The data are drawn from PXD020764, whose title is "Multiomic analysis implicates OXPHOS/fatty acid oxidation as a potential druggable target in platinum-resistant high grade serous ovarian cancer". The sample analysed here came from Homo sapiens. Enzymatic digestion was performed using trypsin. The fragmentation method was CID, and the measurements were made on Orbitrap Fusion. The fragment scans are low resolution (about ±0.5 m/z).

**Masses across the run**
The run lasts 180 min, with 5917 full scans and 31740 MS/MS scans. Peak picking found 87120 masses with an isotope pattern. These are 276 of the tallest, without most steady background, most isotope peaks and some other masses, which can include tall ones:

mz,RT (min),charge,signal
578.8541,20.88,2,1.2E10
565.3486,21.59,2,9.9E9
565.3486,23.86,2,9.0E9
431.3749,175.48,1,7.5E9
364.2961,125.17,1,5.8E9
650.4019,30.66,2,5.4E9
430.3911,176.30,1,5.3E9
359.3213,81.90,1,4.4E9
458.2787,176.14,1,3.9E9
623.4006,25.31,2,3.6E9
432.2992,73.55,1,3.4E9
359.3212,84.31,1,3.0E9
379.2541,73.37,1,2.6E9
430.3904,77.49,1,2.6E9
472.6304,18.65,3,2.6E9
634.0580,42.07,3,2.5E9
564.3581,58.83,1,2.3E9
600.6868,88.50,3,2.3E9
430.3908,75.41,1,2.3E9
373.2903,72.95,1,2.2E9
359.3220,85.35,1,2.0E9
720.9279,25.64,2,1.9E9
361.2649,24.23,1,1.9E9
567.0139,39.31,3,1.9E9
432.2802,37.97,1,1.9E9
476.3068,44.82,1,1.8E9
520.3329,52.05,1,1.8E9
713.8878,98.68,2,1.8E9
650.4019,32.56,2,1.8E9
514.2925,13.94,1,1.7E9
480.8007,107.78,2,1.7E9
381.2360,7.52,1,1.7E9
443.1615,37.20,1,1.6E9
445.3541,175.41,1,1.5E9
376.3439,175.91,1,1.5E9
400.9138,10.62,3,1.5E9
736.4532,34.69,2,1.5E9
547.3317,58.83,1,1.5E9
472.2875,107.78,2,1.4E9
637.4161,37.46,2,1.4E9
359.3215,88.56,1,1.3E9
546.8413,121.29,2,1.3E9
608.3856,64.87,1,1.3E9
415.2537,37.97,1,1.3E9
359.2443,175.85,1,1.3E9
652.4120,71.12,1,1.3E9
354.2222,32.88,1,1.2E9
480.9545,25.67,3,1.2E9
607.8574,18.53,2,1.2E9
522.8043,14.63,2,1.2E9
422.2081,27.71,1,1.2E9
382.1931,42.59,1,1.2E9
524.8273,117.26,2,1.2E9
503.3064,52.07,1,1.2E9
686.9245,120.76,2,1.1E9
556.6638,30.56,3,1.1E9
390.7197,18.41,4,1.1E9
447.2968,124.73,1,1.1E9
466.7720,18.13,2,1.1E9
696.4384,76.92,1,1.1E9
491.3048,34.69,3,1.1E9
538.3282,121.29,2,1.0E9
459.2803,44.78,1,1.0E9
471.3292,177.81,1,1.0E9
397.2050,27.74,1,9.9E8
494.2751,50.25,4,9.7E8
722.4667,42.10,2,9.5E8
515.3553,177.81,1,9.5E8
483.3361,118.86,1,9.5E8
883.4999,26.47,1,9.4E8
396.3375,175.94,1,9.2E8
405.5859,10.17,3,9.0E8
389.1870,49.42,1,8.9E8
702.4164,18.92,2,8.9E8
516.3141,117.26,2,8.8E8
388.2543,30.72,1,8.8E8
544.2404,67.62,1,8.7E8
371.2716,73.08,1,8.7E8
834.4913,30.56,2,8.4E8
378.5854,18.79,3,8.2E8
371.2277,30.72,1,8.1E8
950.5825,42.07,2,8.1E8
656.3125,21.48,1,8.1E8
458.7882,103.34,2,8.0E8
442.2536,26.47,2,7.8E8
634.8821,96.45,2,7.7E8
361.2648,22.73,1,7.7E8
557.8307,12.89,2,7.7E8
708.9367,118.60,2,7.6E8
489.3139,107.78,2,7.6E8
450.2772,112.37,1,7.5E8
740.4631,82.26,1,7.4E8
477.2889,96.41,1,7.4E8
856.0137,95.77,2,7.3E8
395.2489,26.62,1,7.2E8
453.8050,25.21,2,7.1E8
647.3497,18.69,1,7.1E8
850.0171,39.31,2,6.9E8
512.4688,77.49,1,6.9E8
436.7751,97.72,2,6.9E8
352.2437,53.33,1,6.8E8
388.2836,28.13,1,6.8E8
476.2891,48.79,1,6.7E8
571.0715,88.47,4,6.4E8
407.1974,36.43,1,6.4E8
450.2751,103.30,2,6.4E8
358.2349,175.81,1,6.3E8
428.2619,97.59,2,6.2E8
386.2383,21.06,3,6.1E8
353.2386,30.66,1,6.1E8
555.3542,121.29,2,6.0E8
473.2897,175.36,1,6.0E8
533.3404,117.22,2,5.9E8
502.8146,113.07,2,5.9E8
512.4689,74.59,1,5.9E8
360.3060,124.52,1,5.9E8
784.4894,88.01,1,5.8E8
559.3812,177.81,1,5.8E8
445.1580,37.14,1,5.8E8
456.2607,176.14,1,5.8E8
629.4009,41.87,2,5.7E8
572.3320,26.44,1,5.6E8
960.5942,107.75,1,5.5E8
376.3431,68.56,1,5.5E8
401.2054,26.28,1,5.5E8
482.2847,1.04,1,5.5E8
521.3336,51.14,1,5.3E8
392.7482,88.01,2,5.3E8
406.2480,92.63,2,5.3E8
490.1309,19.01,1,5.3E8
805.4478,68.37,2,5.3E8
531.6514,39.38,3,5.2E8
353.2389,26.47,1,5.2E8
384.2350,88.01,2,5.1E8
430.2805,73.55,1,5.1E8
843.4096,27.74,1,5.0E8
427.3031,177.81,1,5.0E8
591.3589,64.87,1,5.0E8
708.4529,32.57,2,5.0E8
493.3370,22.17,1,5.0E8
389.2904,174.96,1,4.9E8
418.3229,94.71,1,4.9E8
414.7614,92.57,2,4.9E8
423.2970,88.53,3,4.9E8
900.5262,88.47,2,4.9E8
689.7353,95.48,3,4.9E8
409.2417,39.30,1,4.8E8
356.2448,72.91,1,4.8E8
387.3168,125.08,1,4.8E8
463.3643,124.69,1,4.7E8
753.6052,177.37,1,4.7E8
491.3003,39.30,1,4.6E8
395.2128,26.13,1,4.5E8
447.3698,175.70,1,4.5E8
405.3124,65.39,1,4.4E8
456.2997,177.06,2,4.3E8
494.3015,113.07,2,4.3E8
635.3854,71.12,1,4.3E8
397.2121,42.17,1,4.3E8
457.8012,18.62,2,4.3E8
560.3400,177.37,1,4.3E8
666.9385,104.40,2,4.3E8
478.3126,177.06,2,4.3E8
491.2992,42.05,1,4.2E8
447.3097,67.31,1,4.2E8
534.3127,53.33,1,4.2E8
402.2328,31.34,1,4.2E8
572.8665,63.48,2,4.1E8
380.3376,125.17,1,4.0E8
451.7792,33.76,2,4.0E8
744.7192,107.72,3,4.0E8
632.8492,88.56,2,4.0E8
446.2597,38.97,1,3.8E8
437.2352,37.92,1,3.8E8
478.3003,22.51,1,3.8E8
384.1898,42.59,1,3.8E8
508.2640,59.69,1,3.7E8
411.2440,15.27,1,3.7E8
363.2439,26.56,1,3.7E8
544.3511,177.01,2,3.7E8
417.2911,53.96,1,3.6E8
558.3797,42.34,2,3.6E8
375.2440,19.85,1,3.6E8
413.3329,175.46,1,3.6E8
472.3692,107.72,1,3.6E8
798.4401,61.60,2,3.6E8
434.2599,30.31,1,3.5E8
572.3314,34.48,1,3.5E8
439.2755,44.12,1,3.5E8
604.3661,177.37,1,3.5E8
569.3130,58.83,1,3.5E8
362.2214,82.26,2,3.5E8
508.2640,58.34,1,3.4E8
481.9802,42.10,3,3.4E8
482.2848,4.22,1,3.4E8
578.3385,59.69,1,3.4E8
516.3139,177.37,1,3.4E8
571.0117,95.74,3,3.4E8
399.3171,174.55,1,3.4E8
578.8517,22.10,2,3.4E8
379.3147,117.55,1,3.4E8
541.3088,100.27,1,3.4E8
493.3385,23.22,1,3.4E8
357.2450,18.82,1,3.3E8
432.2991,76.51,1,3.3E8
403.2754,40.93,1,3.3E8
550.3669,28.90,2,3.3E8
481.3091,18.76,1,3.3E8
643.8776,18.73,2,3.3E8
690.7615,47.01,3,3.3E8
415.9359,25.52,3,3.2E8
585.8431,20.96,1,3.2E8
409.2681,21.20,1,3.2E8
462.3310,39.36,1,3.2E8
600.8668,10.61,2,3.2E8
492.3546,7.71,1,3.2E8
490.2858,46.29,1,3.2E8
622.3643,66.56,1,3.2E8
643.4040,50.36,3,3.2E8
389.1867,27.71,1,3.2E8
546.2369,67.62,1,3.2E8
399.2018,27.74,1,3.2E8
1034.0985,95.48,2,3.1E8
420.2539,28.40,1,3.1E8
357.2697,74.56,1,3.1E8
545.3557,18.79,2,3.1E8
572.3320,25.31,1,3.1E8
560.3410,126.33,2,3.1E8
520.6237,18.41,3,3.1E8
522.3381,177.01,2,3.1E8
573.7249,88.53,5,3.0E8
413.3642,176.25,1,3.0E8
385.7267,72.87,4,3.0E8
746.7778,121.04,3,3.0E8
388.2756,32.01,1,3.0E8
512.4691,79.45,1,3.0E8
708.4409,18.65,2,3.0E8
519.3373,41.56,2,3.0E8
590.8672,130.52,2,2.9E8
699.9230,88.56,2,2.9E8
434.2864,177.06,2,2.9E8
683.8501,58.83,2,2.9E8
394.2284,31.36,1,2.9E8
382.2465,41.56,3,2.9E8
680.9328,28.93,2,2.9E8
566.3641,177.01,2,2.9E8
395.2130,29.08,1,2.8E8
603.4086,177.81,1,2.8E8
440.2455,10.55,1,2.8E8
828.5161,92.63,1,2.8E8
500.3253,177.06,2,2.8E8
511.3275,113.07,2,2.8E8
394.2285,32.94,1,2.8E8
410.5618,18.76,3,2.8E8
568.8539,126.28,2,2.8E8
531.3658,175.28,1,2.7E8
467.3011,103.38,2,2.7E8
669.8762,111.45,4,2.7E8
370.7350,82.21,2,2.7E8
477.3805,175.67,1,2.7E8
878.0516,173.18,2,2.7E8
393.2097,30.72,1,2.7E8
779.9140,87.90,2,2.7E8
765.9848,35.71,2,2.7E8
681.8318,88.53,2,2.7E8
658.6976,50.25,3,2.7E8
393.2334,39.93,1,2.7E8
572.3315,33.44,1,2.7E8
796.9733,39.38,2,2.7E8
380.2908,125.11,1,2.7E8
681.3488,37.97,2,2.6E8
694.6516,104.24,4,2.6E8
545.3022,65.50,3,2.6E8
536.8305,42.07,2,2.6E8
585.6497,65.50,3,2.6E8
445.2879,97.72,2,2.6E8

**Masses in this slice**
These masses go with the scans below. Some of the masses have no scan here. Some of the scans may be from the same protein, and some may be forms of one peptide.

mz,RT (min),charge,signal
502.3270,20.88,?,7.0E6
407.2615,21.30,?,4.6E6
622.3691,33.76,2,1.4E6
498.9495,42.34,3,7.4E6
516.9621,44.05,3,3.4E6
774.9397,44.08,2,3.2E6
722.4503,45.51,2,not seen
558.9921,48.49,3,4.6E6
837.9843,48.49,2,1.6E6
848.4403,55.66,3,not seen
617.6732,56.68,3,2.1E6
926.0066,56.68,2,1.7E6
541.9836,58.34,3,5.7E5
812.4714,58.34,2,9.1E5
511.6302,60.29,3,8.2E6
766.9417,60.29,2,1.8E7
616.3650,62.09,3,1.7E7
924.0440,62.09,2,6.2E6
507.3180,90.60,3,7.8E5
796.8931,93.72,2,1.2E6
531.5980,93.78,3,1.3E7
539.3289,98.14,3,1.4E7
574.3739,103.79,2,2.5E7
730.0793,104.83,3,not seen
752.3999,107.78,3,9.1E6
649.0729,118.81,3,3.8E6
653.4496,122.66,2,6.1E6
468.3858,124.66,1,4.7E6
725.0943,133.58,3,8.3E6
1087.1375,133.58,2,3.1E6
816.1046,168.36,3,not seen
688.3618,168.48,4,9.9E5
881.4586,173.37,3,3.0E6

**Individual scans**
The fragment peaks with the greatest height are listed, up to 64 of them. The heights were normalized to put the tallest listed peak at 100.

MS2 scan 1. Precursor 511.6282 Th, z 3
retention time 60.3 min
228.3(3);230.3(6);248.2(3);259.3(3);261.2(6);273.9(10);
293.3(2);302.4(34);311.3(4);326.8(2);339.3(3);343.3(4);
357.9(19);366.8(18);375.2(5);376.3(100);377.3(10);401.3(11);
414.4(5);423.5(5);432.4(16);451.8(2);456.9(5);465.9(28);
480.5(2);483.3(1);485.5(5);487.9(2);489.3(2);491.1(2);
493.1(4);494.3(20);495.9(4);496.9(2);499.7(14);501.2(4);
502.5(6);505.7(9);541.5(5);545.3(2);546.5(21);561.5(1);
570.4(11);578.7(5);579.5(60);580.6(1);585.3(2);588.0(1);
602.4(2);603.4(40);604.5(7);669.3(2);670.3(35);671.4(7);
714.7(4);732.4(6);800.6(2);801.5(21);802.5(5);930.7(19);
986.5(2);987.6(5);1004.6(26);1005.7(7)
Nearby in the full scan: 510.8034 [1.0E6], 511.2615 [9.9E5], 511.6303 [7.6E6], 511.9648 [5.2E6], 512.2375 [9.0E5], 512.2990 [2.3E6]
Call: (tmt)-LPTEMEGK(ac)K(tmt)
ID confidence: 0.99
Protein: Probable tRNA(His) guanylyltransferase (THG1L, Q9NWX6)
Assignments: {"273.9": "y2²⁺", "302.4": "y3²⁺", "343.3": "b1", "357.9": "y4-H2O²⁺", "366.8": "y4²⁺", "376.3": "y1", "377.3": "y1 M+1", "401.3": "b5²⁺", "432.4": "y5²⁺", "465.9": "b6²⁺", "494.3": "b7²⁺", "505.7": "p-H2O³⁺", "541.5": "b3", "546.5": "y2", "570.4": "b8-H2O²⁺", "579.5": "b8²⁺", "603.4": "y3", "604.5": "y3 M+1", "670.3": "b4", "671.4": "b4 M+1", "732.4": "y4", "801.5": "b5", "802.5": "b5 M+1", "987.6": "b7"}

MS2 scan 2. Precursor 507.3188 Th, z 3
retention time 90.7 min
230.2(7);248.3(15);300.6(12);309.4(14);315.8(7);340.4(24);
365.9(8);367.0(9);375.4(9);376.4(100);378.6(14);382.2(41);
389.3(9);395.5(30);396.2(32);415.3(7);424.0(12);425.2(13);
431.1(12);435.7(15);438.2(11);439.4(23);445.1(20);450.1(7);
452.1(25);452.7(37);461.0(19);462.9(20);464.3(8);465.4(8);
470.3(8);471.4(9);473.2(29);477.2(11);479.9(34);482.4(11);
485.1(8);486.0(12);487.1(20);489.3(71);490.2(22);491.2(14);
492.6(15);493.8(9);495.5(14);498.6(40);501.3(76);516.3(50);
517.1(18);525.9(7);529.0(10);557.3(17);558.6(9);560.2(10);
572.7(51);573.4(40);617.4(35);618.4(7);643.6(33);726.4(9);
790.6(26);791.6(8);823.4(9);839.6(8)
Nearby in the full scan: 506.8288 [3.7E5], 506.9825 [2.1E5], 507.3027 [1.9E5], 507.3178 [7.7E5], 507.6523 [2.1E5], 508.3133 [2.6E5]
Call: (tmt)-HLYFLQLK(tmt)
ID confidence: 0.90
Protein: Tyrosine-protein phosphatase non-receptor type 3 (PTPN3, P26045)
Assignments: {"309.4": "y3²⁺", "365.9": "y4²⁺", "376.4": "y1", "396.2": "b4²⁺", "439.4": "y5²⁺", "452.7": "b5²⁺", "471.4": "y2-H2O", "489.3": "y2", "490.2": "y2 M+1", "501.3": "p-H2O³⁺", "516.3": "b6²⁺", "572.7": "b7²⁺", "617.4": "y3", "618.4": "y3 M+1", "643.6": "b3", "790.6": "b4", "791.6": "b4 M+1"}

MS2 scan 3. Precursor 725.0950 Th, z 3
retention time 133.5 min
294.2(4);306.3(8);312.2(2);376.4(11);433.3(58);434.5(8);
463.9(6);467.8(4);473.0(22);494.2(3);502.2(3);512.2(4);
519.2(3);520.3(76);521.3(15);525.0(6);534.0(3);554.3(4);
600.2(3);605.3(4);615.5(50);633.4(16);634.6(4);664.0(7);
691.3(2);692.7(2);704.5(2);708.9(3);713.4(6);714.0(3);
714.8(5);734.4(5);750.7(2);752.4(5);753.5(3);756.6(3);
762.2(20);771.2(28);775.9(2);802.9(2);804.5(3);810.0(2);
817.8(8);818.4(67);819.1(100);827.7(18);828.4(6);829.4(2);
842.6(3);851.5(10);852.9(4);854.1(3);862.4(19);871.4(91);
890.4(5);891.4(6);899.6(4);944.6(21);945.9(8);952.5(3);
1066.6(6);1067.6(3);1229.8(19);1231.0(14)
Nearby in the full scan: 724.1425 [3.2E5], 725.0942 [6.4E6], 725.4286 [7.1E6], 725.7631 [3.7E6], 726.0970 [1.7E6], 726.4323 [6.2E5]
Call: (tmt)-YIVFVTNYPLTISGK(tmt)
ID confidence: 0.99
Protein: Medium-chain acyl-CoA ligase ACSF2, mitochondrial (ACSF2, Q96CM8)
Assignments: {"376.4": "y1", "433.3": "y2", "434.5": "y2 M+1", "473.0": "y7²⁺", "520.3": "y3", "521.3": "y3 M+1", "534.0": "b7²⁺", "554.3": "y8²⁺", "605.3": "b3", "615.5": "b8²⁺", "633.4": "y4", "664.0": "b9²⁺", "752.4": "b4", "753.5": "b4 M+1", "762.2": "b11-H2O²⁺", "771.2": "b11²⁺", "818.4": "b12-H2O²⁺", "827.7": "b12²⁺", "851.5": "b5", "862.4": "b13-H2O²⁺ or b13-NH3²⁺", "871.4": "b13²⁺", "899.6": "b14²⁺", "944.6": "y7", "952.5": "b6", "1066.6": "b7", "1067.6": "b7 M+1", "1229.8": "b8"}

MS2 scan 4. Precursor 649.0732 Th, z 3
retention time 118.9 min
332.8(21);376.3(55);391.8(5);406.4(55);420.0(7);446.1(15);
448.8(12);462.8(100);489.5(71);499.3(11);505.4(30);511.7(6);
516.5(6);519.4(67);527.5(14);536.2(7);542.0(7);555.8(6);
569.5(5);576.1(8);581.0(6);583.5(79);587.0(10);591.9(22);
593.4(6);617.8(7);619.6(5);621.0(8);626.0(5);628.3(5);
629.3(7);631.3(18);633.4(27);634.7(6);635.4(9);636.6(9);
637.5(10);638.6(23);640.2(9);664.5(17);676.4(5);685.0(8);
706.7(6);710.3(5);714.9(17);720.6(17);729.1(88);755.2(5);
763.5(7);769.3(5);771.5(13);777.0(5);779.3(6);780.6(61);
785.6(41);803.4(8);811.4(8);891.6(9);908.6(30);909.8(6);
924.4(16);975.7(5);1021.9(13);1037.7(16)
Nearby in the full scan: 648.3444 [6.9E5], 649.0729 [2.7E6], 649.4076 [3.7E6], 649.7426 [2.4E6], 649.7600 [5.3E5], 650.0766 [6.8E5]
Call: (tmt)-IIAHFLIQQYLK(tmt)
ID confidence: 0.99
Protein: ATP-dependent DNA helicase Q1 (RECQL, P46063)
Assignments: {"332.8": "b4²⁺", "376.3": "y1", "406.4": "b5²⁺", "462.8": "b6²⁺", "489.5": "y2", "519.4": "b7²⁺", "527.5": "b3", "583.5": "b8²⁺", "638.6": "b9-H2O²⁺", "664.5": "b4", "729.1": "b10²⁺", "763.5": "y4-NH3", "780.6": "y4", "785.6": "b11²⁺", "811.4": "b5", "891.6": "y5-NH3", "908.6": "y5", "1037.7": "b7"}

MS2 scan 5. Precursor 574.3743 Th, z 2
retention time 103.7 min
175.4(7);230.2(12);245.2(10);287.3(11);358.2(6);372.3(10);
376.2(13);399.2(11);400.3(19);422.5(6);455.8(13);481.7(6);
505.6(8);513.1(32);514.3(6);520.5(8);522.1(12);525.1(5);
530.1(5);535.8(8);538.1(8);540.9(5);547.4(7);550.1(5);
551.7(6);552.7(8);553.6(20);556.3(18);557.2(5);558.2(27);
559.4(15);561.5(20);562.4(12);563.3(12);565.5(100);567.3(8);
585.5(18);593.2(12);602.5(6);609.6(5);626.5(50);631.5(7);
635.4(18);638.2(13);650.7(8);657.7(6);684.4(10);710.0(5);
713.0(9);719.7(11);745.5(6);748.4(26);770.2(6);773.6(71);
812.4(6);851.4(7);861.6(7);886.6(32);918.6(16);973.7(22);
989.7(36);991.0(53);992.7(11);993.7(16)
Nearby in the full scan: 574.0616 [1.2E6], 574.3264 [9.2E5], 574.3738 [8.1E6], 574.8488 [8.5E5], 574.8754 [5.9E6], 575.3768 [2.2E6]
Call: (tmt)-GIILFISR
ID confidence: 0.99
Protein: Small ribosomal subunit protein uS2m (MRPS2, Q9Y399)
Assignments: {"245.2": "y2-NH3", "287.3": "b1", "358.2": "y3-NH3", "372.3": "a2", "400.3": "b2", "565.5": "p-H2O²⁺", "626.5": "b4", "635.4": "y5", "748.4": "y6", "773.6": "b5", "861.6": "y7", "886.6": "b6", "973.7": "b7"}

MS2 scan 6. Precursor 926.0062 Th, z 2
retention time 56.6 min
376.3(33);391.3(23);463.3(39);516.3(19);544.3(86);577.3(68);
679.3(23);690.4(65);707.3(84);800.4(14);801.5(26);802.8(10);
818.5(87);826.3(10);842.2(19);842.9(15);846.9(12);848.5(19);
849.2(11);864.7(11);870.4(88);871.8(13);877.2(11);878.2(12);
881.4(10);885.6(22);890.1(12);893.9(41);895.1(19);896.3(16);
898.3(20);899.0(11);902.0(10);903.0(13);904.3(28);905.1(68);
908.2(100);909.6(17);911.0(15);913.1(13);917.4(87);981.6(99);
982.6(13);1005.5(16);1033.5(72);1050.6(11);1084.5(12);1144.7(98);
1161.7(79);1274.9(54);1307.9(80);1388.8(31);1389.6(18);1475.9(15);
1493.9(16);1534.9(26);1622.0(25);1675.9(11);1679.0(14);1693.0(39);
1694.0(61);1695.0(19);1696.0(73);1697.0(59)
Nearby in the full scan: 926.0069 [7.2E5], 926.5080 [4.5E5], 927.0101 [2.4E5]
Call: (tmt)-SGK(ac)YYYQLNSK(tmt)
ID confidence: 0.99
Protein: E3 SUMO-protein ligase CBX4 (CBX4, O00257)
Assignments: {"376.3": "y1", "463.3": "y2", "516.3": "a3", "544.3": "b3", "577.3": "y3", "690.4": "y4", "707.3": "b4", "800.4": "y5-H2O", "801.5": "y5-NH3", "818.5": "y5", "870.4": "b5", "917.4": "p-H2O²⁺", "981.6": "y6", "982.6": "y6 M+1", "1033.5": "b6", "1144.7": "y7", "1161.7": "b7", "1274.9": "b8", "1307.9": "y8", "1388.8": "b9", "1389.6": "b9 M+1", "1475.9": "b10", "1534.9": "y10"}

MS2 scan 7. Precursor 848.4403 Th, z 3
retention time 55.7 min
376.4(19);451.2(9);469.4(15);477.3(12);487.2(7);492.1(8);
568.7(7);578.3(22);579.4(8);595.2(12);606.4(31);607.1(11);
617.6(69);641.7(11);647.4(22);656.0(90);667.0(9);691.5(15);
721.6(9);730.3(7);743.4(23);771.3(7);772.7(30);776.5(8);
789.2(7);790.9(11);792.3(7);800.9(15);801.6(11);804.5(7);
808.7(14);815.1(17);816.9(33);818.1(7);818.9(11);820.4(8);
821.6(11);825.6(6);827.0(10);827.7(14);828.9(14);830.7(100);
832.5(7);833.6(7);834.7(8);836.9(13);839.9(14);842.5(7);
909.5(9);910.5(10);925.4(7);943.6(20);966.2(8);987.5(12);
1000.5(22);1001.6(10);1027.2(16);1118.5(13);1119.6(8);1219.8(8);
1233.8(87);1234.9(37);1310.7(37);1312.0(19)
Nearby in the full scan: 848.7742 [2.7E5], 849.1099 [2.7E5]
Call: (tmt)-GAEAANVTGPGGVPVQGSK(ac)YAADR
ID confidence: 0.90
Protein: Y-box-binding protein 1 (YBX1, P67809)
Assignments: {"469.4": "b3-H2O", "487.2": "b3", "595.2": "y5", "606.4": "b12²⁺", "617.6": "y11²⁺", "656.0": "b13²⁺", "667.0": "y12²⁺", "743.4": "b6", "772.7": "y15²⁺", "800.9": "y16²⁺", "825.6": "b7-NH3", "909.5": "y8", "925.4": "b8-H2O", "943.6": "b8", "966.2": "b19-H2O²⁺", "1000.5": "b9", "1001.6": "b9 M+1", "1118.5": "y10-H2O or b22-H2O²⁺", "1233.8": "y11", "1234.9": "y11 M+1", "1310.7": "b13"}

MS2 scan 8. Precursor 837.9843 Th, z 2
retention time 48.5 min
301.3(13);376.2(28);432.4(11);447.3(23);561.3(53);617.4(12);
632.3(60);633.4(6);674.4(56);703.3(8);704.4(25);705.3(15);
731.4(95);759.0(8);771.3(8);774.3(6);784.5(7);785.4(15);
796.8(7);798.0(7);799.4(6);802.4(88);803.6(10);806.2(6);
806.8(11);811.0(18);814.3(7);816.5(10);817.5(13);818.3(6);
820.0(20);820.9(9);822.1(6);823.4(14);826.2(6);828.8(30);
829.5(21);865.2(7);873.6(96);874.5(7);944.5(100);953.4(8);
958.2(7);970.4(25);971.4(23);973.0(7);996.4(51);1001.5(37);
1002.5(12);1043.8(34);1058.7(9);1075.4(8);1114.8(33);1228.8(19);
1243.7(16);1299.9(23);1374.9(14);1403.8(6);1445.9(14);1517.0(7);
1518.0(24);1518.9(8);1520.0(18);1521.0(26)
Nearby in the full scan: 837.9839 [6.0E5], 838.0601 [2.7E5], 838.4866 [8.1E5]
Call: (tmt)-AMEAVAAQGK(ac)AK(tmt)
ID confidence: 0.99
Protein: Phosphoglycerate mutase 1 (PGAM1, P18669) (or a close relative)
Assignments: {"301.3": "b1", "376.2": "y1", "432.4": "b2", "447.3": "y2", "561.3": "b3", "617.4": "y3", "632.3": "b4", "633.4": "b4 M+1", "674.4": "y4", "703.3": "a5", "731.4": "b5", "802.4": "y5 or b6", "828.8": "p-H2O²⁺", "873.6": "y6", "874.5": "y6 M+1", "944.5": "y7", "1001.5": "b8", "1002.5": "b8 M+1", "1043.8": "y8", "1058.7": "b9", "1114.8": "y9", "1228.8": "b10", "1243.7": "y10", "1299.9": "b11", "1374.9": "y11"}

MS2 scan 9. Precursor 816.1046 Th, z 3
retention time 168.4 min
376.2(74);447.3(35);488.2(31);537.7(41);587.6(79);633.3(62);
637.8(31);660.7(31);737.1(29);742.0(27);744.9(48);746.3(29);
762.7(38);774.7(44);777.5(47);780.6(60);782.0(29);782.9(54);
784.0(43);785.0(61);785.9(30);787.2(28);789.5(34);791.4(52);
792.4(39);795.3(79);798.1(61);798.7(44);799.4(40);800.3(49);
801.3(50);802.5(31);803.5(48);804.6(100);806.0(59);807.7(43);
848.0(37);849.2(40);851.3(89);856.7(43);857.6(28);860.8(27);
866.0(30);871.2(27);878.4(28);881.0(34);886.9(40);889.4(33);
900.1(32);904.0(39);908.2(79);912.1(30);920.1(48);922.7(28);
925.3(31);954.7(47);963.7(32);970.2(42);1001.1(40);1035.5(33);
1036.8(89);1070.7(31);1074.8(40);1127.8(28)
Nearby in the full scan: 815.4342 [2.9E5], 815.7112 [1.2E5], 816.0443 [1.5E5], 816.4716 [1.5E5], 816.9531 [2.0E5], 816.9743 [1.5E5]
Call: (tmt)-MTNTNLAVVFGPNLLWAK(ac)DA
ID confidence: 0.85
Protein: Rho GTPase-activating protein 1 (ARHGAP1, Q07960)
Assignments: {"637.8": "y11²⁺", "660.7": "b10²⁺", "791.4": "b5", "851.3": "b14²⁺", "908.2": "b15²⁺", "1001.1": "b16²⁺", "1036.8": "b17²⁺"}

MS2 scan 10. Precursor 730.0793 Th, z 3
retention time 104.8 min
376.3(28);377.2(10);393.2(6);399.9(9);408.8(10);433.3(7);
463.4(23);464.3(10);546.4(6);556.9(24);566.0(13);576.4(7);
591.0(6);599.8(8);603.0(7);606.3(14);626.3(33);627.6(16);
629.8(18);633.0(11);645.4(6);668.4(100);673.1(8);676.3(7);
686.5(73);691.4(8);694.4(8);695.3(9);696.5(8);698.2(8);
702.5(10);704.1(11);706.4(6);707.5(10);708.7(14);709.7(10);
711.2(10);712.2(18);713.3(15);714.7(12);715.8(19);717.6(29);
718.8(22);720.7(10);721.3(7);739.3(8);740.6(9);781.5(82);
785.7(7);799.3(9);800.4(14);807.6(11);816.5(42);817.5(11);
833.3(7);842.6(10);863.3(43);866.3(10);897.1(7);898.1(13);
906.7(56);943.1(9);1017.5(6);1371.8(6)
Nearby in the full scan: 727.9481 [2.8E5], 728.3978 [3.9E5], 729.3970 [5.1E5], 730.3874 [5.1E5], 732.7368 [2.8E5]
Call: (tmt)-ATFFAVTYQIPNTQK(tmt) isolated at M+1
ID confidence: 0.75
Protein: Uncharacterized protein KIAA1671 (KIAA1671, Q9BY89), if the peptide is right
Assignments: {"376.3": "y1", "377.2": "y1 M+1", "408.8": "y5²⁺", "556.9": "b8-H2O²⁺", "566.0": "b8²⁺", "629.8": "b9²⁺", "668.4": "a4", "686.5": "b10²⁺", "711.2": "y10²⁺", "816.5": "y5", "817.5": "y5 M+1", "842.6": "b13²⁺", "866.3": "b6", "906.7": "b14²⁺", "1371.8": "b10"}

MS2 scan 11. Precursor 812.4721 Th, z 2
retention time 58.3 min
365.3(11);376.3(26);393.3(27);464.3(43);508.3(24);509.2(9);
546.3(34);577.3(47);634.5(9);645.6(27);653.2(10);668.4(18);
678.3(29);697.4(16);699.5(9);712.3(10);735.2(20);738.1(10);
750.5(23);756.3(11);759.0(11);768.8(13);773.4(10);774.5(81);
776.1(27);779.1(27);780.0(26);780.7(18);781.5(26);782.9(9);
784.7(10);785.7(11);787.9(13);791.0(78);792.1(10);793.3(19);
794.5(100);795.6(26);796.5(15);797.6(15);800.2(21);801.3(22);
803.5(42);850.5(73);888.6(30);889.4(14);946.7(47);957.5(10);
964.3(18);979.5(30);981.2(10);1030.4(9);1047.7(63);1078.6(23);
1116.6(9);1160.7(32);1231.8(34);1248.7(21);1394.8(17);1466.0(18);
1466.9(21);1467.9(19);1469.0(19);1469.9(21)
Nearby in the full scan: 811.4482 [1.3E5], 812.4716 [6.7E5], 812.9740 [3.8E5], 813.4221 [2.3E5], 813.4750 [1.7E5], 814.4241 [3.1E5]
Call: (tmt)-YALTGDEVK(ac)K(tmt)
ID confidence: 0.99
Protein: Small ribosomal subunit protein eS4, X isoform (RPS4X, P62701) (or a close relative)
Assignments: {"365.3": "a1", "376.3": "y1", "393.3": "b1", "464.3": "b2", "546.3": "y2", "577.3": "b3", "645.6": "y3", "678.3": "b4", "774.5": "y4", "803.5": "p-H2O²⁺", "850.5": "b6", "946.7": "y6", "979.5": "b7", "1047.7": "y7", "1078.6": "b8", "1160.7": "y8", "1231.8": "y9", "1248.7": "b9"}

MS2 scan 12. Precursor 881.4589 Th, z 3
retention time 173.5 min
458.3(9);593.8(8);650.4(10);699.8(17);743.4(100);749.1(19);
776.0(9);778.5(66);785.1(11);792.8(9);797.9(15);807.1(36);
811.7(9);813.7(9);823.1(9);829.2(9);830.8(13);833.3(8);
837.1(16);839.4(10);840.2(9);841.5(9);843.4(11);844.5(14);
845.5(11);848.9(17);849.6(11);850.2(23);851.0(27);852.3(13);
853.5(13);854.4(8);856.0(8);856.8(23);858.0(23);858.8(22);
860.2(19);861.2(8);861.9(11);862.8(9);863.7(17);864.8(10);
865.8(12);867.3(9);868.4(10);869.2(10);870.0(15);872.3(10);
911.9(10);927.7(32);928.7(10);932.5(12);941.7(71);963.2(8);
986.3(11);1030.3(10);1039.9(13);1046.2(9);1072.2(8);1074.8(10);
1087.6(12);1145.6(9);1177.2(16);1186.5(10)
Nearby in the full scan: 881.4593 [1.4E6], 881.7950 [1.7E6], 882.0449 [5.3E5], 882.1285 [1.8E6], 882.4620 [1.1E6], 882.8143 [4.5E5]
Call: (tmt)-IFEAYWFLGQAGSSIPSTWPR
ID confidence: 0.90
Protein: 5'-3' exonuclease PLD3 (PLD3, Q8IV08)
Assignments: {"458.3": "y3", "743.4": "y6", "778.5": "b11²⁺", "807.1": "b12²⁺", "853.5": "b5", "854.4": "b5 M+1", "856.8": "y7", "941.7": "b15-H2O²⁺", "1087.6": "y10", "1186.5": "b19²⁺ or b7"}

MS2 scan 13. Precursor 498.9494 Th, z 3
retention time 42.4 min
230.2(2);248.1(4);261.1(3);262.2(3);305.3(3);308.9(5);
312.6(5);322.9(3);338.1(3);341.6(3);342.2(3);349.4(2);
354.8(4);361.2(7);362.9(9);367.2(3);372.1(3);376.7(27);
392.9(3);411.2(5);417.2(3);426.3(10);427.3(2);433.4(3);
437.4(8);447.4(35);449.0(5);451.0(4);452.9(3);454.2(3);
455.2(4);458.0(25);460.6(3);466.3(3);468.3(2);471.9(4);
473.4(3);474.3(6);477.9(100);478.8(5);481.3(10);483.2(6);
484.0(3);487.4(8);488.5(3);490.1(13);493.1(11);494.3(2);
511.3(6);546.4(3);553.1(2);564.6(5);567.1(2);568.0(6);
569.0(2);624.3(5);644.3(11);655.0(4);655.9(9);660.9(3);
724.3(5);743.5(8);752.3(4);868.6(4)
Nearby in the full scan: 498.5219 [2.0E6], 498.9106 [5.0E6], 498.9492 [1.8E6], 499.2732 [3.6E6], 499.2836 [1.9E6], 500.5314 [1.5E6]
Call: (tmt)-HGEAQVK(ac)IWR
ID confidence: 0.99
Protein: Phosphoglycerate mutase 1 (PGAM1, P18669) (or a close relative)
Assignments: {"361.2": "y2", "367.2": "b1", "376.7": "b5²⁺", "426.3": "b6²⁺", "474.3": "y3", "493.1": "p-H2O³⁺", "624.3": "b4", "644.3": "y4", "743.5": "y5", "752.3": "b5"}

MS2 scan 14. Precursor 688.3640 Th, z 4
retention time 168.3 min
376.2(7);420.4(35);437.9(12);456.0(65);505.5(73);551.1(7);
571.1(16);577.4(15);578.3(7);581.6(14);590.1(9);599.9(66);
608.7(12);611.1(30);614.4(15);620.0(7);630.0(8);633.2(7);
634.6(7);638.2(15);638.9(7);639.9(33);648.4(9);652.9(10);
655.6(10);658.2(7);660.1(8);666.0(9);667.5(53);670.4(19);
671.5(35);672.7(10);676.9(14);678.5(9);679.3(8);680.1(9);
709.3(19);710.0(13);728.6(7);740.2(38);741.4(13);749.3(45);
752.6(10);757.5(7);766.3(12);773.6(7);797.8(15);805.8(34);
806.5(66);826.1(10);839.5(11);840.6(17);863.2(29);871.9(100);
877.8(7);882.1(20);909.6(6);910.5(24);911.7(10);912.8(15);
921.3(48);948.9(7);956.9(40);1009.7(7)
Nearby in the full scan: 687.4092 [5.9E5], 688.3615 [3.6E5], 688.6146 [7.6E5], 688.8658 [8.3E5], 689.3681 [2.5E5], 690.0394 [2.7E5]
Call: (tmt)-SFIYVAVMNYLPTLEFSHPHR
ID confidence: 0.99
Protein: 5'-3' exonuclease PLD3 (PLD3, Q8IV08)
Assignments: {"577.4": "b3", "578.3": "b3 M+1", "581.6": "y14³⁺", "611.1": "y10²⁺", "633.2": "y5", "638.2": "y16³⁺", "667.5": "y11²⁺", "671.5": "y17³⁺", "709.3": "b10²⁺", "749.3": "y12²⁺", "766.3": "b11²⁺", "805.8": "y13²⁺ or b12-H2O²⁺", "839.5": "b5", "871.9": "y14²⁺", "909.6": "y7", "910.5": "b6", "911.7": "b6 M+1", "921.3": "y15²⁺", "956.9": "y16²⁺", "1009.7": "b7"}

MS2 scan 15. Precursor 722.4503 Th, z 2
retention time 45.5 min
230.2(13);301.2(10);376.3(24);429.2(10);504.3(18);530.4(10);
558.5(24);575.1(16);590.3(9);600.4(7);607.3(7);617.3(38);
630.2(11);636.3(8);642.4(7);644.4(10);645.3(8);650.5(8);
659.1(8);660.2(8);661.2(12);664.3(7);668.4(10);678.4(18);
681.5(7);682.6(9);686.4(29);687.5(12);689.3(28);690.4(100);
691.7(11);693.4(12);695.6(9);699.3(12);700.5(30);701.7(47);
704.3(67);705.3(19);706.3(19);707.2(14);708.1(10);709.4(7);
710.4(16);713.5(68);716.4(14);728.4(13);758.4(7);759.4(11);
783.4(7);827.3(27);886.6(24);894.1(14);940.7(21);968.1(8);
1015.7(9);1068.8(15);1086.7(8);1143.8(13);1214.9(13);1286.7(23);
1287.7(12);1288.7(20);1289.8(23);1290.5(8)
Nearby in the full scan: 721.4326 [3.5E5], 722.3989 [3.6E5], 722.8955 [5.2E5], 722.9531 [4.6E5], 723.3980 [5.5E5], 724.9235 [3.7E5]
Call: (tmt)-AQEK(ac)VLQK(tmt)
ID confidence: 0.99
Protein: Myc box-dependent-interacting protein 1 (BIN1, O00499) (or a close relative)
Assignments: {"301.2": "b1", "376.3": "y1", "429.2": "b2", "504.3": "y2", "530.4": "a3", "558.5": "b3", "600.4": "y3-NH3", "617.3": "y3", "710.4": "b4-H2O", "713.5": "p-H2O²⁺", "716.4": "y4", "728.4": "b4", "827.3": "b5", "886.6": "y5", "940.7": "b6", "1015.7": "y6", "1068.8": "b7", "1143.8": "y7"}

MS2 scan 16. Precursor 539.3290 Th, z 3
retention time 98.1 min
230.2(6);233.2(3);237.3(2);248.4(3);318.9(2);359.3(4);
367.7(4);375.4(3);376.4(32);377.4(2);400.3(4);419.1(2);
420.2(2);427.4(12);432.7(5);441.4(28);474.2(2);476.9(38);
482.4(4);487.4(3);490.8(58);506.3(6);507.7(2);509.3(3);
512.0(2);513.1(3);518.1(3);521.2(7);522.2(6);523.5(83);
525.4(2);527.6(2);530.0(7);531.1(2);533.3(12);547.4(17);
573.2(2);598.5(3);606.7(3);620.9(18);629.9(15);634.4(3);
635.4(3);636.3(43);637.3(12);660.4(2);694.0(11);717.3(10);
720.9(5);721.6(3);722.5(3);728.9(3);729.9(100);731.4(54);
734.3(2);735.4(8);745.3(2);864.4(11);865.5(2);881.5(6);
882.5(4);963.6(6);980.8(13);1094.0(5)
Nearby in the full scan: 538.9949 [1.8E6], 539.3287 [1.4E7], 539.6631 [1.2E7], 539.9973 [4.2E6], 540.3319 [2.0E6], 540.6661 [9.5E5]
Call: (tmt)-SRGFGFVLFK(tmt)
ID confidence: 0.99
Protein: Heterogeneous nuclear ribonucleoprotein D0 (HNRNPD, Q14103) (or a close relative)
Assignments: {"367.7": "b5²⁺", "376.4": "y1", "377.4": "y1 M+1", "441.4": "b6²⁺", "490.8": "b7²⁺", "506.3": "y2-NH3", "523.5": "y2", "533.3": "p-H2O³⁺", "547.4": "b8²⁺", "620.9": "b9²⁺", "636.3": "y3", "637.3": "y3 M+1", "734.3": "b5", "735.4": "y4", "864.4": "b6-NH3", "881.5": "b6"}

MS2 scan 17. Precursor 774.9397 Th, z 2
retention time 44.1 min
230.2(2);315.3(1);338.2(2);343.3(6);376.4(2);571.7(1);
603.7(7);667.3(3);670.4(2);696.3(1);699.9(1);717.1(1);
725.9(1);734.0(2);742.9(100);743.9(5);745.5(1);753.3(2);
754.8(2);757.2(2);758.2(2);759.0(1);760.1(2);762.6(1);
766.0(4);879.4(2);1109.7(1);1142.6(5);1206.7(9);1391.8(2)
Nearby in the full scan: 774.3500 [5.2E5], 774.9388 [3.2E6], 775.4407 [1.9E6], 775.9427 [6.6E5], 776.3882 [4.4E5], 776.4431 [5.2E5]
Call: (tmt)-LPTEM(ox)EGK(ac)K(tmt)
ID confidence: 0.90
Protein: Probable tRNA(His) guanylyltransferase (THG1L, Q9NWX6)
Assignments: {"343.3": "b1", "376.4": "y1", "766.0": "p-H2O²⁺", "1206.7": "y8"}

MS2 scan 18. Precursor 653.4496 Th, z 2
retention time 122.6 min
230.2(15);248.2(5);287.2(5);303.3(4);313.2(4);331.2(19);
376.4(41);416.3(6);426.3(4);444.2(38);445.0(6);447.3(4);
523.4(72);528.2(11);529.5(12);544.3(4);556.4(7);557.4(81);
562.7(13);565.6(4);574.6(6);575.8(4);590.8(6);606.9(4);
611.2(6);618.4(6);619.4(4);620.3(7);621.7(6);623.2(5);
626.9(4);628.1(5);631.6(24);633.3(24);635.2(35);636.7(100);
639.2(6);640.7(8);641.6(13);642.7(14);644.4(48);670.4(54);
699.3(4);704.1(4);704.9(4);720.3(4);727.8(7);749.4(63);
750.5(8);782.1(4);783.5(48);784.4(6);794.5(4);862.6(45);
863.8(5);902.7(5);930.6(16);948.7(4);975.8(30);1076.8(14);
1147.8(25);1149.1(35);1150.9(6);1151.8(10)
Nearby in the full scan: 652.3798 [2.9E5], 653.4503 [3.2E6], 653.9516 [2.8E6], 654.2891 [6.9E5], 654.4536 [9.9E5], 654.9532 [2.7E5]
Call: (tmt)-TLLILFK(tmt)
ID confidence: 0.95
Protein: Rho GTPase-activating protein 1 (ARHGAP1, Q07960) (or a close relative)
Assignments: {"303.3": "a1", "331.2": "b1", "376.4": "y1", "416.3": "a2", "426.3": "b2-H2O", "444.2": "b2", "523.4": "y2", "529.5": "a3", "557.4": "b3", "618.4": "y3-H2O", "644.4": "p-H2O²⁺", "670.4": "b4", "749.4": "y4", "750.5": "y4 M+1", "783.5": "b5", "784.4": "b5 M+1", "862.6": "y5", "863.8": "y5 M+1", "930.6": "b6", "975.8": "y6"}

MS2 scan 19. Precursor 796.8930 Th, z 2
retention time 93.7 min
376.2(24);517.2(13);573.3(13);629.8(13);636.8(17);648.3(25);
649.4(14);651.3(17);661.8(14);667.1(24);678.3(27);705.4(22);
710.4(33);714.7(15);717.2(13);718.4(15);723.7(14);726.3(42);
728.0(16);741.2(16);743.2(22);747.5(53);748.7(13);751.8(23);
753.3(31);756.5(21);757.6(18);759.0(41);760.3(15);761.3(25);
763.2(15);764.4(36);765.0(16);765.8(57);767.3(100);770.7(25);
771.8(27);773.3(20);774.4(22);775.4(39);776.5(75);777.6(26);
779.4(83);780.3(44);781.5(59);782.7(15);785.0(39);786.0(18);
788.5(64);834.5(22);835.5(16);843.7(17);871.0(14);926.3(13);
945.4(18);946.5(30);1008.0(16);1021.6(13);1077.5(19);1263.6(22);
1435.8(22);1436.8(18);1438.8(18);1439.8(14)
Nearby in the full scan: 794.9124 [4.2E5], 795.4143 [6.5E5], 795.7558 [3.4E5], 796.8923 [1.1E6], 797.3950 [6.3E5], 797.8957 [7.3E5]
Call: (tmt)-TWMWWHNFR
ID confidence: 0.90
Protein: Protein arginine N-methyltransferase 5 (PRMT5, O14744)
Assignments: {"517.2": "b2", "573.3": "y4", "648.3": "b3", "649.4": "b3 M+1", "759.0": "y5", "834.5": "b4", "945.4": "y6"}

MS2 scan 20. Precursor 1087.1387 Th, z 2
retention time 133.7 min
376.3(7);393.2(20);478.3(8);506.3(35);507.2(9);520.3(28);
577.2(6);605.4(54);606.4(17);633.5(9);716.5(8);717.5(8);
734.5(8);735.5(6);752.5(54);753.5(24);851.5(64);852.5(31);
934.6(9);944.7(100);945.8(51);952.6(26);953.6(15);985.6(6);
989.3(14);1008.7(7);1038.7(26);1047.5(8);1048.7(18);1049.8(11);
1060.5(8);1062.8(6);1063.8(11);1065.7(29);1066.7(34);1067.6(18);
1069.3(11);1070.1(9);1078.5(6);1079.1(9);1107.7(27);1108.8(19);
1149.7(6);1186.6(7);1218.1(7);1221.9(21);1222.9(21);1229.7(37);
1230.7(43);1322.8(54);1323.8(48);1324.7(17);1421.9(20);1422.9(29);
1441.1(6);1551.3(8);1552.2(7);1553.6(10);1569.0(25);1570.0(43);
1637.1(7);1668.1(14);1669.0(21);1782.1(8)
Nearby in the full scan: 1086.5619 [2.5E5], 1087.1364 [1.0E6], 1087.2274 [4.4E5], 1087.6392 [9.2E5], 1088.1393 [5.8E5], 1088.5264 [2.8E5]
Same neutral mass as scan 3, in a different charge state and at about the same time. Shared peaks include that scan's b5, b6, b7, b8, y1, y3, y4 and y7.
Call: (tmt)-YIVFVTNYPLTISGK(tmt)
ID confidence: 0.99
Protein: Medium-chain acyl-CoA ligase ACSF2, mitochondrial (ACSF2, Q96CM8)
Assignments: {"376.3": "y1", "393.2": "b1", "478.3": "a2", "506.3": "b2", "507.2": "b2 M+1", "520.3": "y3", "577.2": "a3", "605.4": "b3", "606.4": "b3 M+1", "633.5": "y4", "716.5": "y5-H2O", "717.5": "y5-NH3", "734.5": "y5 or b4-H2O", "752.5": "b4", "753.5": "b4 M+1", "851.5": "b5", "852.5": "b5 M+1", "934.6": "b6-H2O", "944.7": "y7", "945.8": "y7 M+1", "952.6": "b6", "953.6": "b6 M+1", "1038.7": "a7", "1048.7": "b7-H2O", "1049.8": "b7-H2O M+1", "1066.7": "b7", "1067.6": "b7 M+1", "1078.5": "p-H2O²⁺", "1107.7": "y8", "1108.8": "y8 M+1", "1221.9": "y9", "1229.7": "b8", "1322.8": "y10", "1323.8": "y10 M+1", "1421.9": "y11", "1422.9": "b10-NH3", "1569.0": "y12", "1637.1": "b12-NH3", "1668.1": "y13"}

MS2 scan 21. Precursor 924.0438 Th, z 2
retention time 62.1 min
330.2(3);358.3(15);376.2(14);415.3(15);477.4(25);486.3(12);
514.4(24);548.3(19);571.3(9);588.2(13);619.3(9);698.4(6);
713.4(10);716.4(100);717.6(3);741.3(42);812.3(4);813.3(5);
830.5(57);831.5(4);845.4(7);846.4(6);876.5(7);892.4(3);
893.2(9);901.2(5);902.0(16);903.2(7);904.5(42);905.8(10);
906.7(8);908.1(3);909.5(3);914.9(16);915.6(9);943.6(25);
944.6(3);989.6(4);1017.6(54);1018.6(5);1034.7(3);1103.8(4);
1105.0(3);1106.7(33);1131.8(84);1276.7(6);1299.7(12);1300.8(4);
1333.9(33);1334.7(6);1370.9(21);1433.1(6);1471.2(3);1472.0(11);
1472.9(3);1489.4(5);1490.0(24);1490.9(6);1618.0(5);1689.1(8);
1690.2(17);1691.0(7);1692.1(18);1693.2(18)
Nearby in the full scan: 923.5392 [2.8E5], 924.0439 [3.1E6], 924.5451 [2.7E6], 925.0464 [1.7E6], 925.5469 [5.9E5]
Call: (tmt)-QGVGK(ac)YINPAATK(tmt)
ID confidence: 0.99
Protein: RING-type E3 ubiquitin-protein ligase PPIL2 (PPIL2, Q13356)
Assignments: {"330.2": "a1", "358.3": "b1", "376.2": "y1", "415.3": "b2", "477.4": "y2", "486.3": "a3", "514.4": "b3", "548.3": "y3", "571.3": "b4", "619.3": "y4", "698.4": "y5-H2O", "713.4": "a5", "716.4": "y5", "717.6": "y5 M+1", "741.3": "b5", "830.5": "y6", "831.5": "y6 M+1", "876.5": "a6", "904.5": "b6", "914.9": "p-H2O²⁺", "943.6": "y7", "944.6": "y7 M+1", "989.6": "a7", "1017.6": "b7", "1018.6": "b7 M+1", "1103.8": "a8", "1106.7": "y8", "1131.8": "b8", "1276.7": "y9", "1299.7": "b10", "1300.8": "b10 M+1", "1333.9": "y10", "1334.7": "y10 M+1", "1370.9": "b11", "1472.0": "b12 or y12-H2O", "1490.0": "y12", "1490.9": "y12 M+1"}

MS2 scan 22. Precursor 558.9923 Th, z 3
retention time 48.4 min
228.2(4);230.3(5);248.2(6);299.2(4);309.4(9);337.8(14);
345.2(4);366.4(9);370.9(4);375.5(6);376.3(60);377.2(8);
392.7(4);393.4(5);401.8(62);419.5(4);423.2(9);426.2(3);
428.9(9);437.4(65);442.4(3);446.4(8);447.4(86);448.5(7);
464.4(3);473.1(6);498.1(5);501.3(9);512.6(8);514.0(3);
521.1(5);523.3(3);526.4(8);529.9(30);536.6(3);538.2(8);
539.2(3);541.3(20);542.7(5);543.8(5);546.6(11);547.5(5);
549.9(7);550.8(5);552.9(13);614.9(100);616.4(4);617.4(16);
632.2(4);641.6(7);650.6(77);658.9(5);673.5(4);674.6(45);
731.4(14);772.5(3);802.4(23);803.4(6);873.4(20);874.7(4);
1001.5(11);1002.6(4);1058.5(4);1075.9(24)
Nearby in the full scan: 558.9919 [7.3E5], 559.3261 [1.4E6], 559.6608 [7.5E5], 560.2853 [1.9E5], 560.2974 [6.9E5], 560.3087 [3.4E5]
The same neutral mass as scan 8, at another charge and at about the same time. The peaks in common include that scan's b5, b8, b9, y1, y2, y3 and y4.
Call: (tmt)-AMEAVAAQGK(ac)AK(tmt)
ID confidence: 0.99
Protein: Phosphoglycerate mutase 1 (PGAM1, P18669) (or a close relative)
Assignments: {"309.4": "y3²⁺", "337.8": "y4²⁺", "366.4": "b5²⁺", "376.3": "y1", "377.2": "y1 M+1", "401.8": "b6²⁺", "437.4": "y6²⁺ or b7²⁺", "447.4": "y2", "448.5": "y2 M+1", "501.3": "b8²⁺", "529.9": "b9²⁺", "552.9": "p-H2O³⁺", "614.9": "b10²⁺", "617.4": "y3", "650.6": "b11²⁺", "674.6": "y4", "731.4": "b5", "802.4": "b6 or y5", "873.4": "b7", "1001.5": "b8", "1002.6": "b8 M+1", "1058.5": "b9"}

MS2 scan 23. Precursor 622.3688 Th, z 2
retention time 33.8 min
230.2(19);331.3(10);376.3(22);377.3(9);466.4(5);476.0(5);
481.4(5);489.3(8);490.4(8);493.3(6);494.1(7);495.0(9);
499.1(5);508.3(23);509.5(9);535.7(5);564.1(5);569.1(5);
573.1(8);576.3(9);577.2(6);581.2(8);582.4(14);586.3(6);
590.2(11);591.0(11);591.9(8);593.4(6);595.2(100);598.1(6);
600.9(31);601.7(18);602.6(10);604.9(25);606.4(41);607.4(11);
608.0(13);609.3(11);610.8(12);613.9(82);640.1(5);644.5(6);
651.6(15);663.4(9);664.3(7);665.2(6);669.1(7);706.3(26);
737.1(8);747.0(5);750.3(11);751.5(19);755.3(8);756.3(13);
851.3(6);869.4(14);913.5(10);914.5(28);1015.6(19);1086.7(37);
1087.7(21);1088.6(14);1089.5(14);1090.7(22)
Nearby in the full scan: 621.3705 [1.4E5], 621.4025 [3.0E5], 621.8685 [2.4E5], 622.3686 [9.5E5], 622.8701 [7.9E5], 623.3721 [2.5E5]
Call: (tmt)-TYSSSLK(tmt)
ID confidence: 0.99
Protein: Ladinin-1 (LAD1, O00515)
Assignments: {"331.3": "b1", "376.3": "y1", "466.4": "a2", "489.3": "y2", "494.1": "b2", "576.3": "y3", "581.2": "b3", "663.4": "y4", "750.3": "y5", "755.3": "b5", "913.5": "y6"}

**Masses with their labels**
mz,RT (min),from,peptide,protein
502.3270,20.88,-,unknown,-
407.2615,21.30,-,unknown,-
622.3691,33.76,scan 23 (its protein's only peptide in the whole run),(tmt)-TYSSSLK(tmt),LAD1 (rests on one peptide)
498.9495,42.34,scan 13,(tmt)-HGEAQVK(ac)IWR,PGAM1 (or a close relative)
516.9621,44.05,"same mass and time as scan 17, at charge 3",(tmt)-LPTEM(ox)EGK(ac)K(tmt),THG1L
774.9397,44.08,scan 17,(tmt)-LPTEM(ox)EGK(ac)K(tmt),THG1L
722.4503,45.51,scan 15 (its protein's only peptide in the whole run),(tmt)-AQEK(ac)VLQK(tmt),BIN1 (or a close relative) (rests on one peptide)
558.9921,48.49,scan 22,(tmt)-AMEAVAAQGK(ac)AK(tmt),PGAM1 (or a close relative)
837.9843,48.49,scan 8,(tmt)-AMEAVAAQGK(ac)AK(tmt),PGAM1 (or a close relative)
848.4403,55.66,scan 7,(tmt)-GAEAANVTGPGGVPVQGSK(ac)YAADR,YBX1
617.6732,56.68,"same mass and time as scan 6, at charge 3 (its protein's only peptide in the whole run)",(tmt)-SGK(ac)YYYQLNSK(tmt),CBX4 (rests on one peptide)
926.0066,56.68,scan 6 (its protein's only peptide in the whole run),(tmt)-SGK(ac)YYYQLNSK(tmt),CBX4 (rests on one peptide)
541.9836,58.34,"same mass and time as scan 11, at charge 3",(tmt)-YALTGDEVK(ac)K(tmt),RPS4X (or a close relative)
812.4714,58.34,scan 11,(tmt)-YALTGDEVK(ac)K(tmt),RPS4X (or a close relative)
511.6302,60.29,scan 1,(tmt)-LPTEMEGK(ac)K(tmt),THG1L
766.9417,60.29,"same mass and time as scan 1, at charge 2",(tmt)-LPTEMEGK(ac)K(tmt),THG1L
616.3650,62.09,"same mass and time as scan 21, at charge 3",(tmt)-QGVGK(ac)YINPAATK(tmt),PPIL2
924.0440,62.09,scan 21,(tmt)-QGVGK(ac)YINPAATK(tmt),PPIL2
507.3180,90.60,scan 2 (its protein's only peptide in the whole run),(tmt)-HLYFLQLK(tmt),PTPN3 (rests on one peptide)
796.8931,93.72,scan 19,(tmt)-TWMWWHNFR,PRMT5
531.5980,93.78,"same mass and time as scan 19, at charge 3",(tmt)-TWMWWHNFR,PRMT5
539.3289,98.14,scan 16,(tmt)-SRGFGFVLFK(tmt),HNRNPD (or a close relative)
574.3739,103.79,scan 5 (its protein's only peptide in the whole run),(tmt)-GIILFISR,MRPS2 (rests on one peptide)
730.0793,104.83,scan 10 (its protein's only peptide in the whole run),(tmt)-ATFFAVTYQIPNTQK(tmt) isolated at M+1 (uncertain),"KIAA1671, if the peptide is right (rests on one peptide)"
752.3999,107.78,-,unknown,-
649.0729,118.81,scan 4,(tmt)-IIAHFLIQQYLK(tmt),RECQL
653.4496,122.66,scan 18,(tmt)-TLLILFK(tmt),ARHGAP1 (or a close relative)
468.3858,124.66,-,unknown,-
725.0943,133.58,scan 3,(tmt)-YIVFVTNYPLTISGK(tmt),ACSF2
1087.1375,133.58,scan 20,(tmt)-YIVFVTNYPLTISGK(tmt),ACSF2
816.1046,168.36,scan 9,(tmt)-MTNTNLAVVFGPNLLWAK(ac)DA,ARHGAP1
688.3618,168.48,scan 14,(tmt)-SFIYVAVMNYLPTLEFSHPHR,PLD3
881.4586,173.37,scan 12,(tmt)-IFEAYWFLGQAGSSIPSTWPR,PLD3

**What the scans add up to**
- Scans 8, 13 and 22: 2 peptides of Phosphoglycerate mutase 1 (PGAM1, P18669). These scans cover residues 107-116 and 242-253 of its 254 residues. Each could also come from a close relative.
- Scans 9 and 18: 2 peptides of Rho GTPase-activating protein 1 (ARHGAP1, Q07960). These scans cover residues 169-175 and 387-406 of its 439 residues. 1 of the peptides could also come from a close relative.
- Scans 12 and 14: 2 peptides of 5'-3' exonuclease PLD3 (PLD3, Q8IV08). These scans cover residues 247-267 and 320-340 of its 490 residues.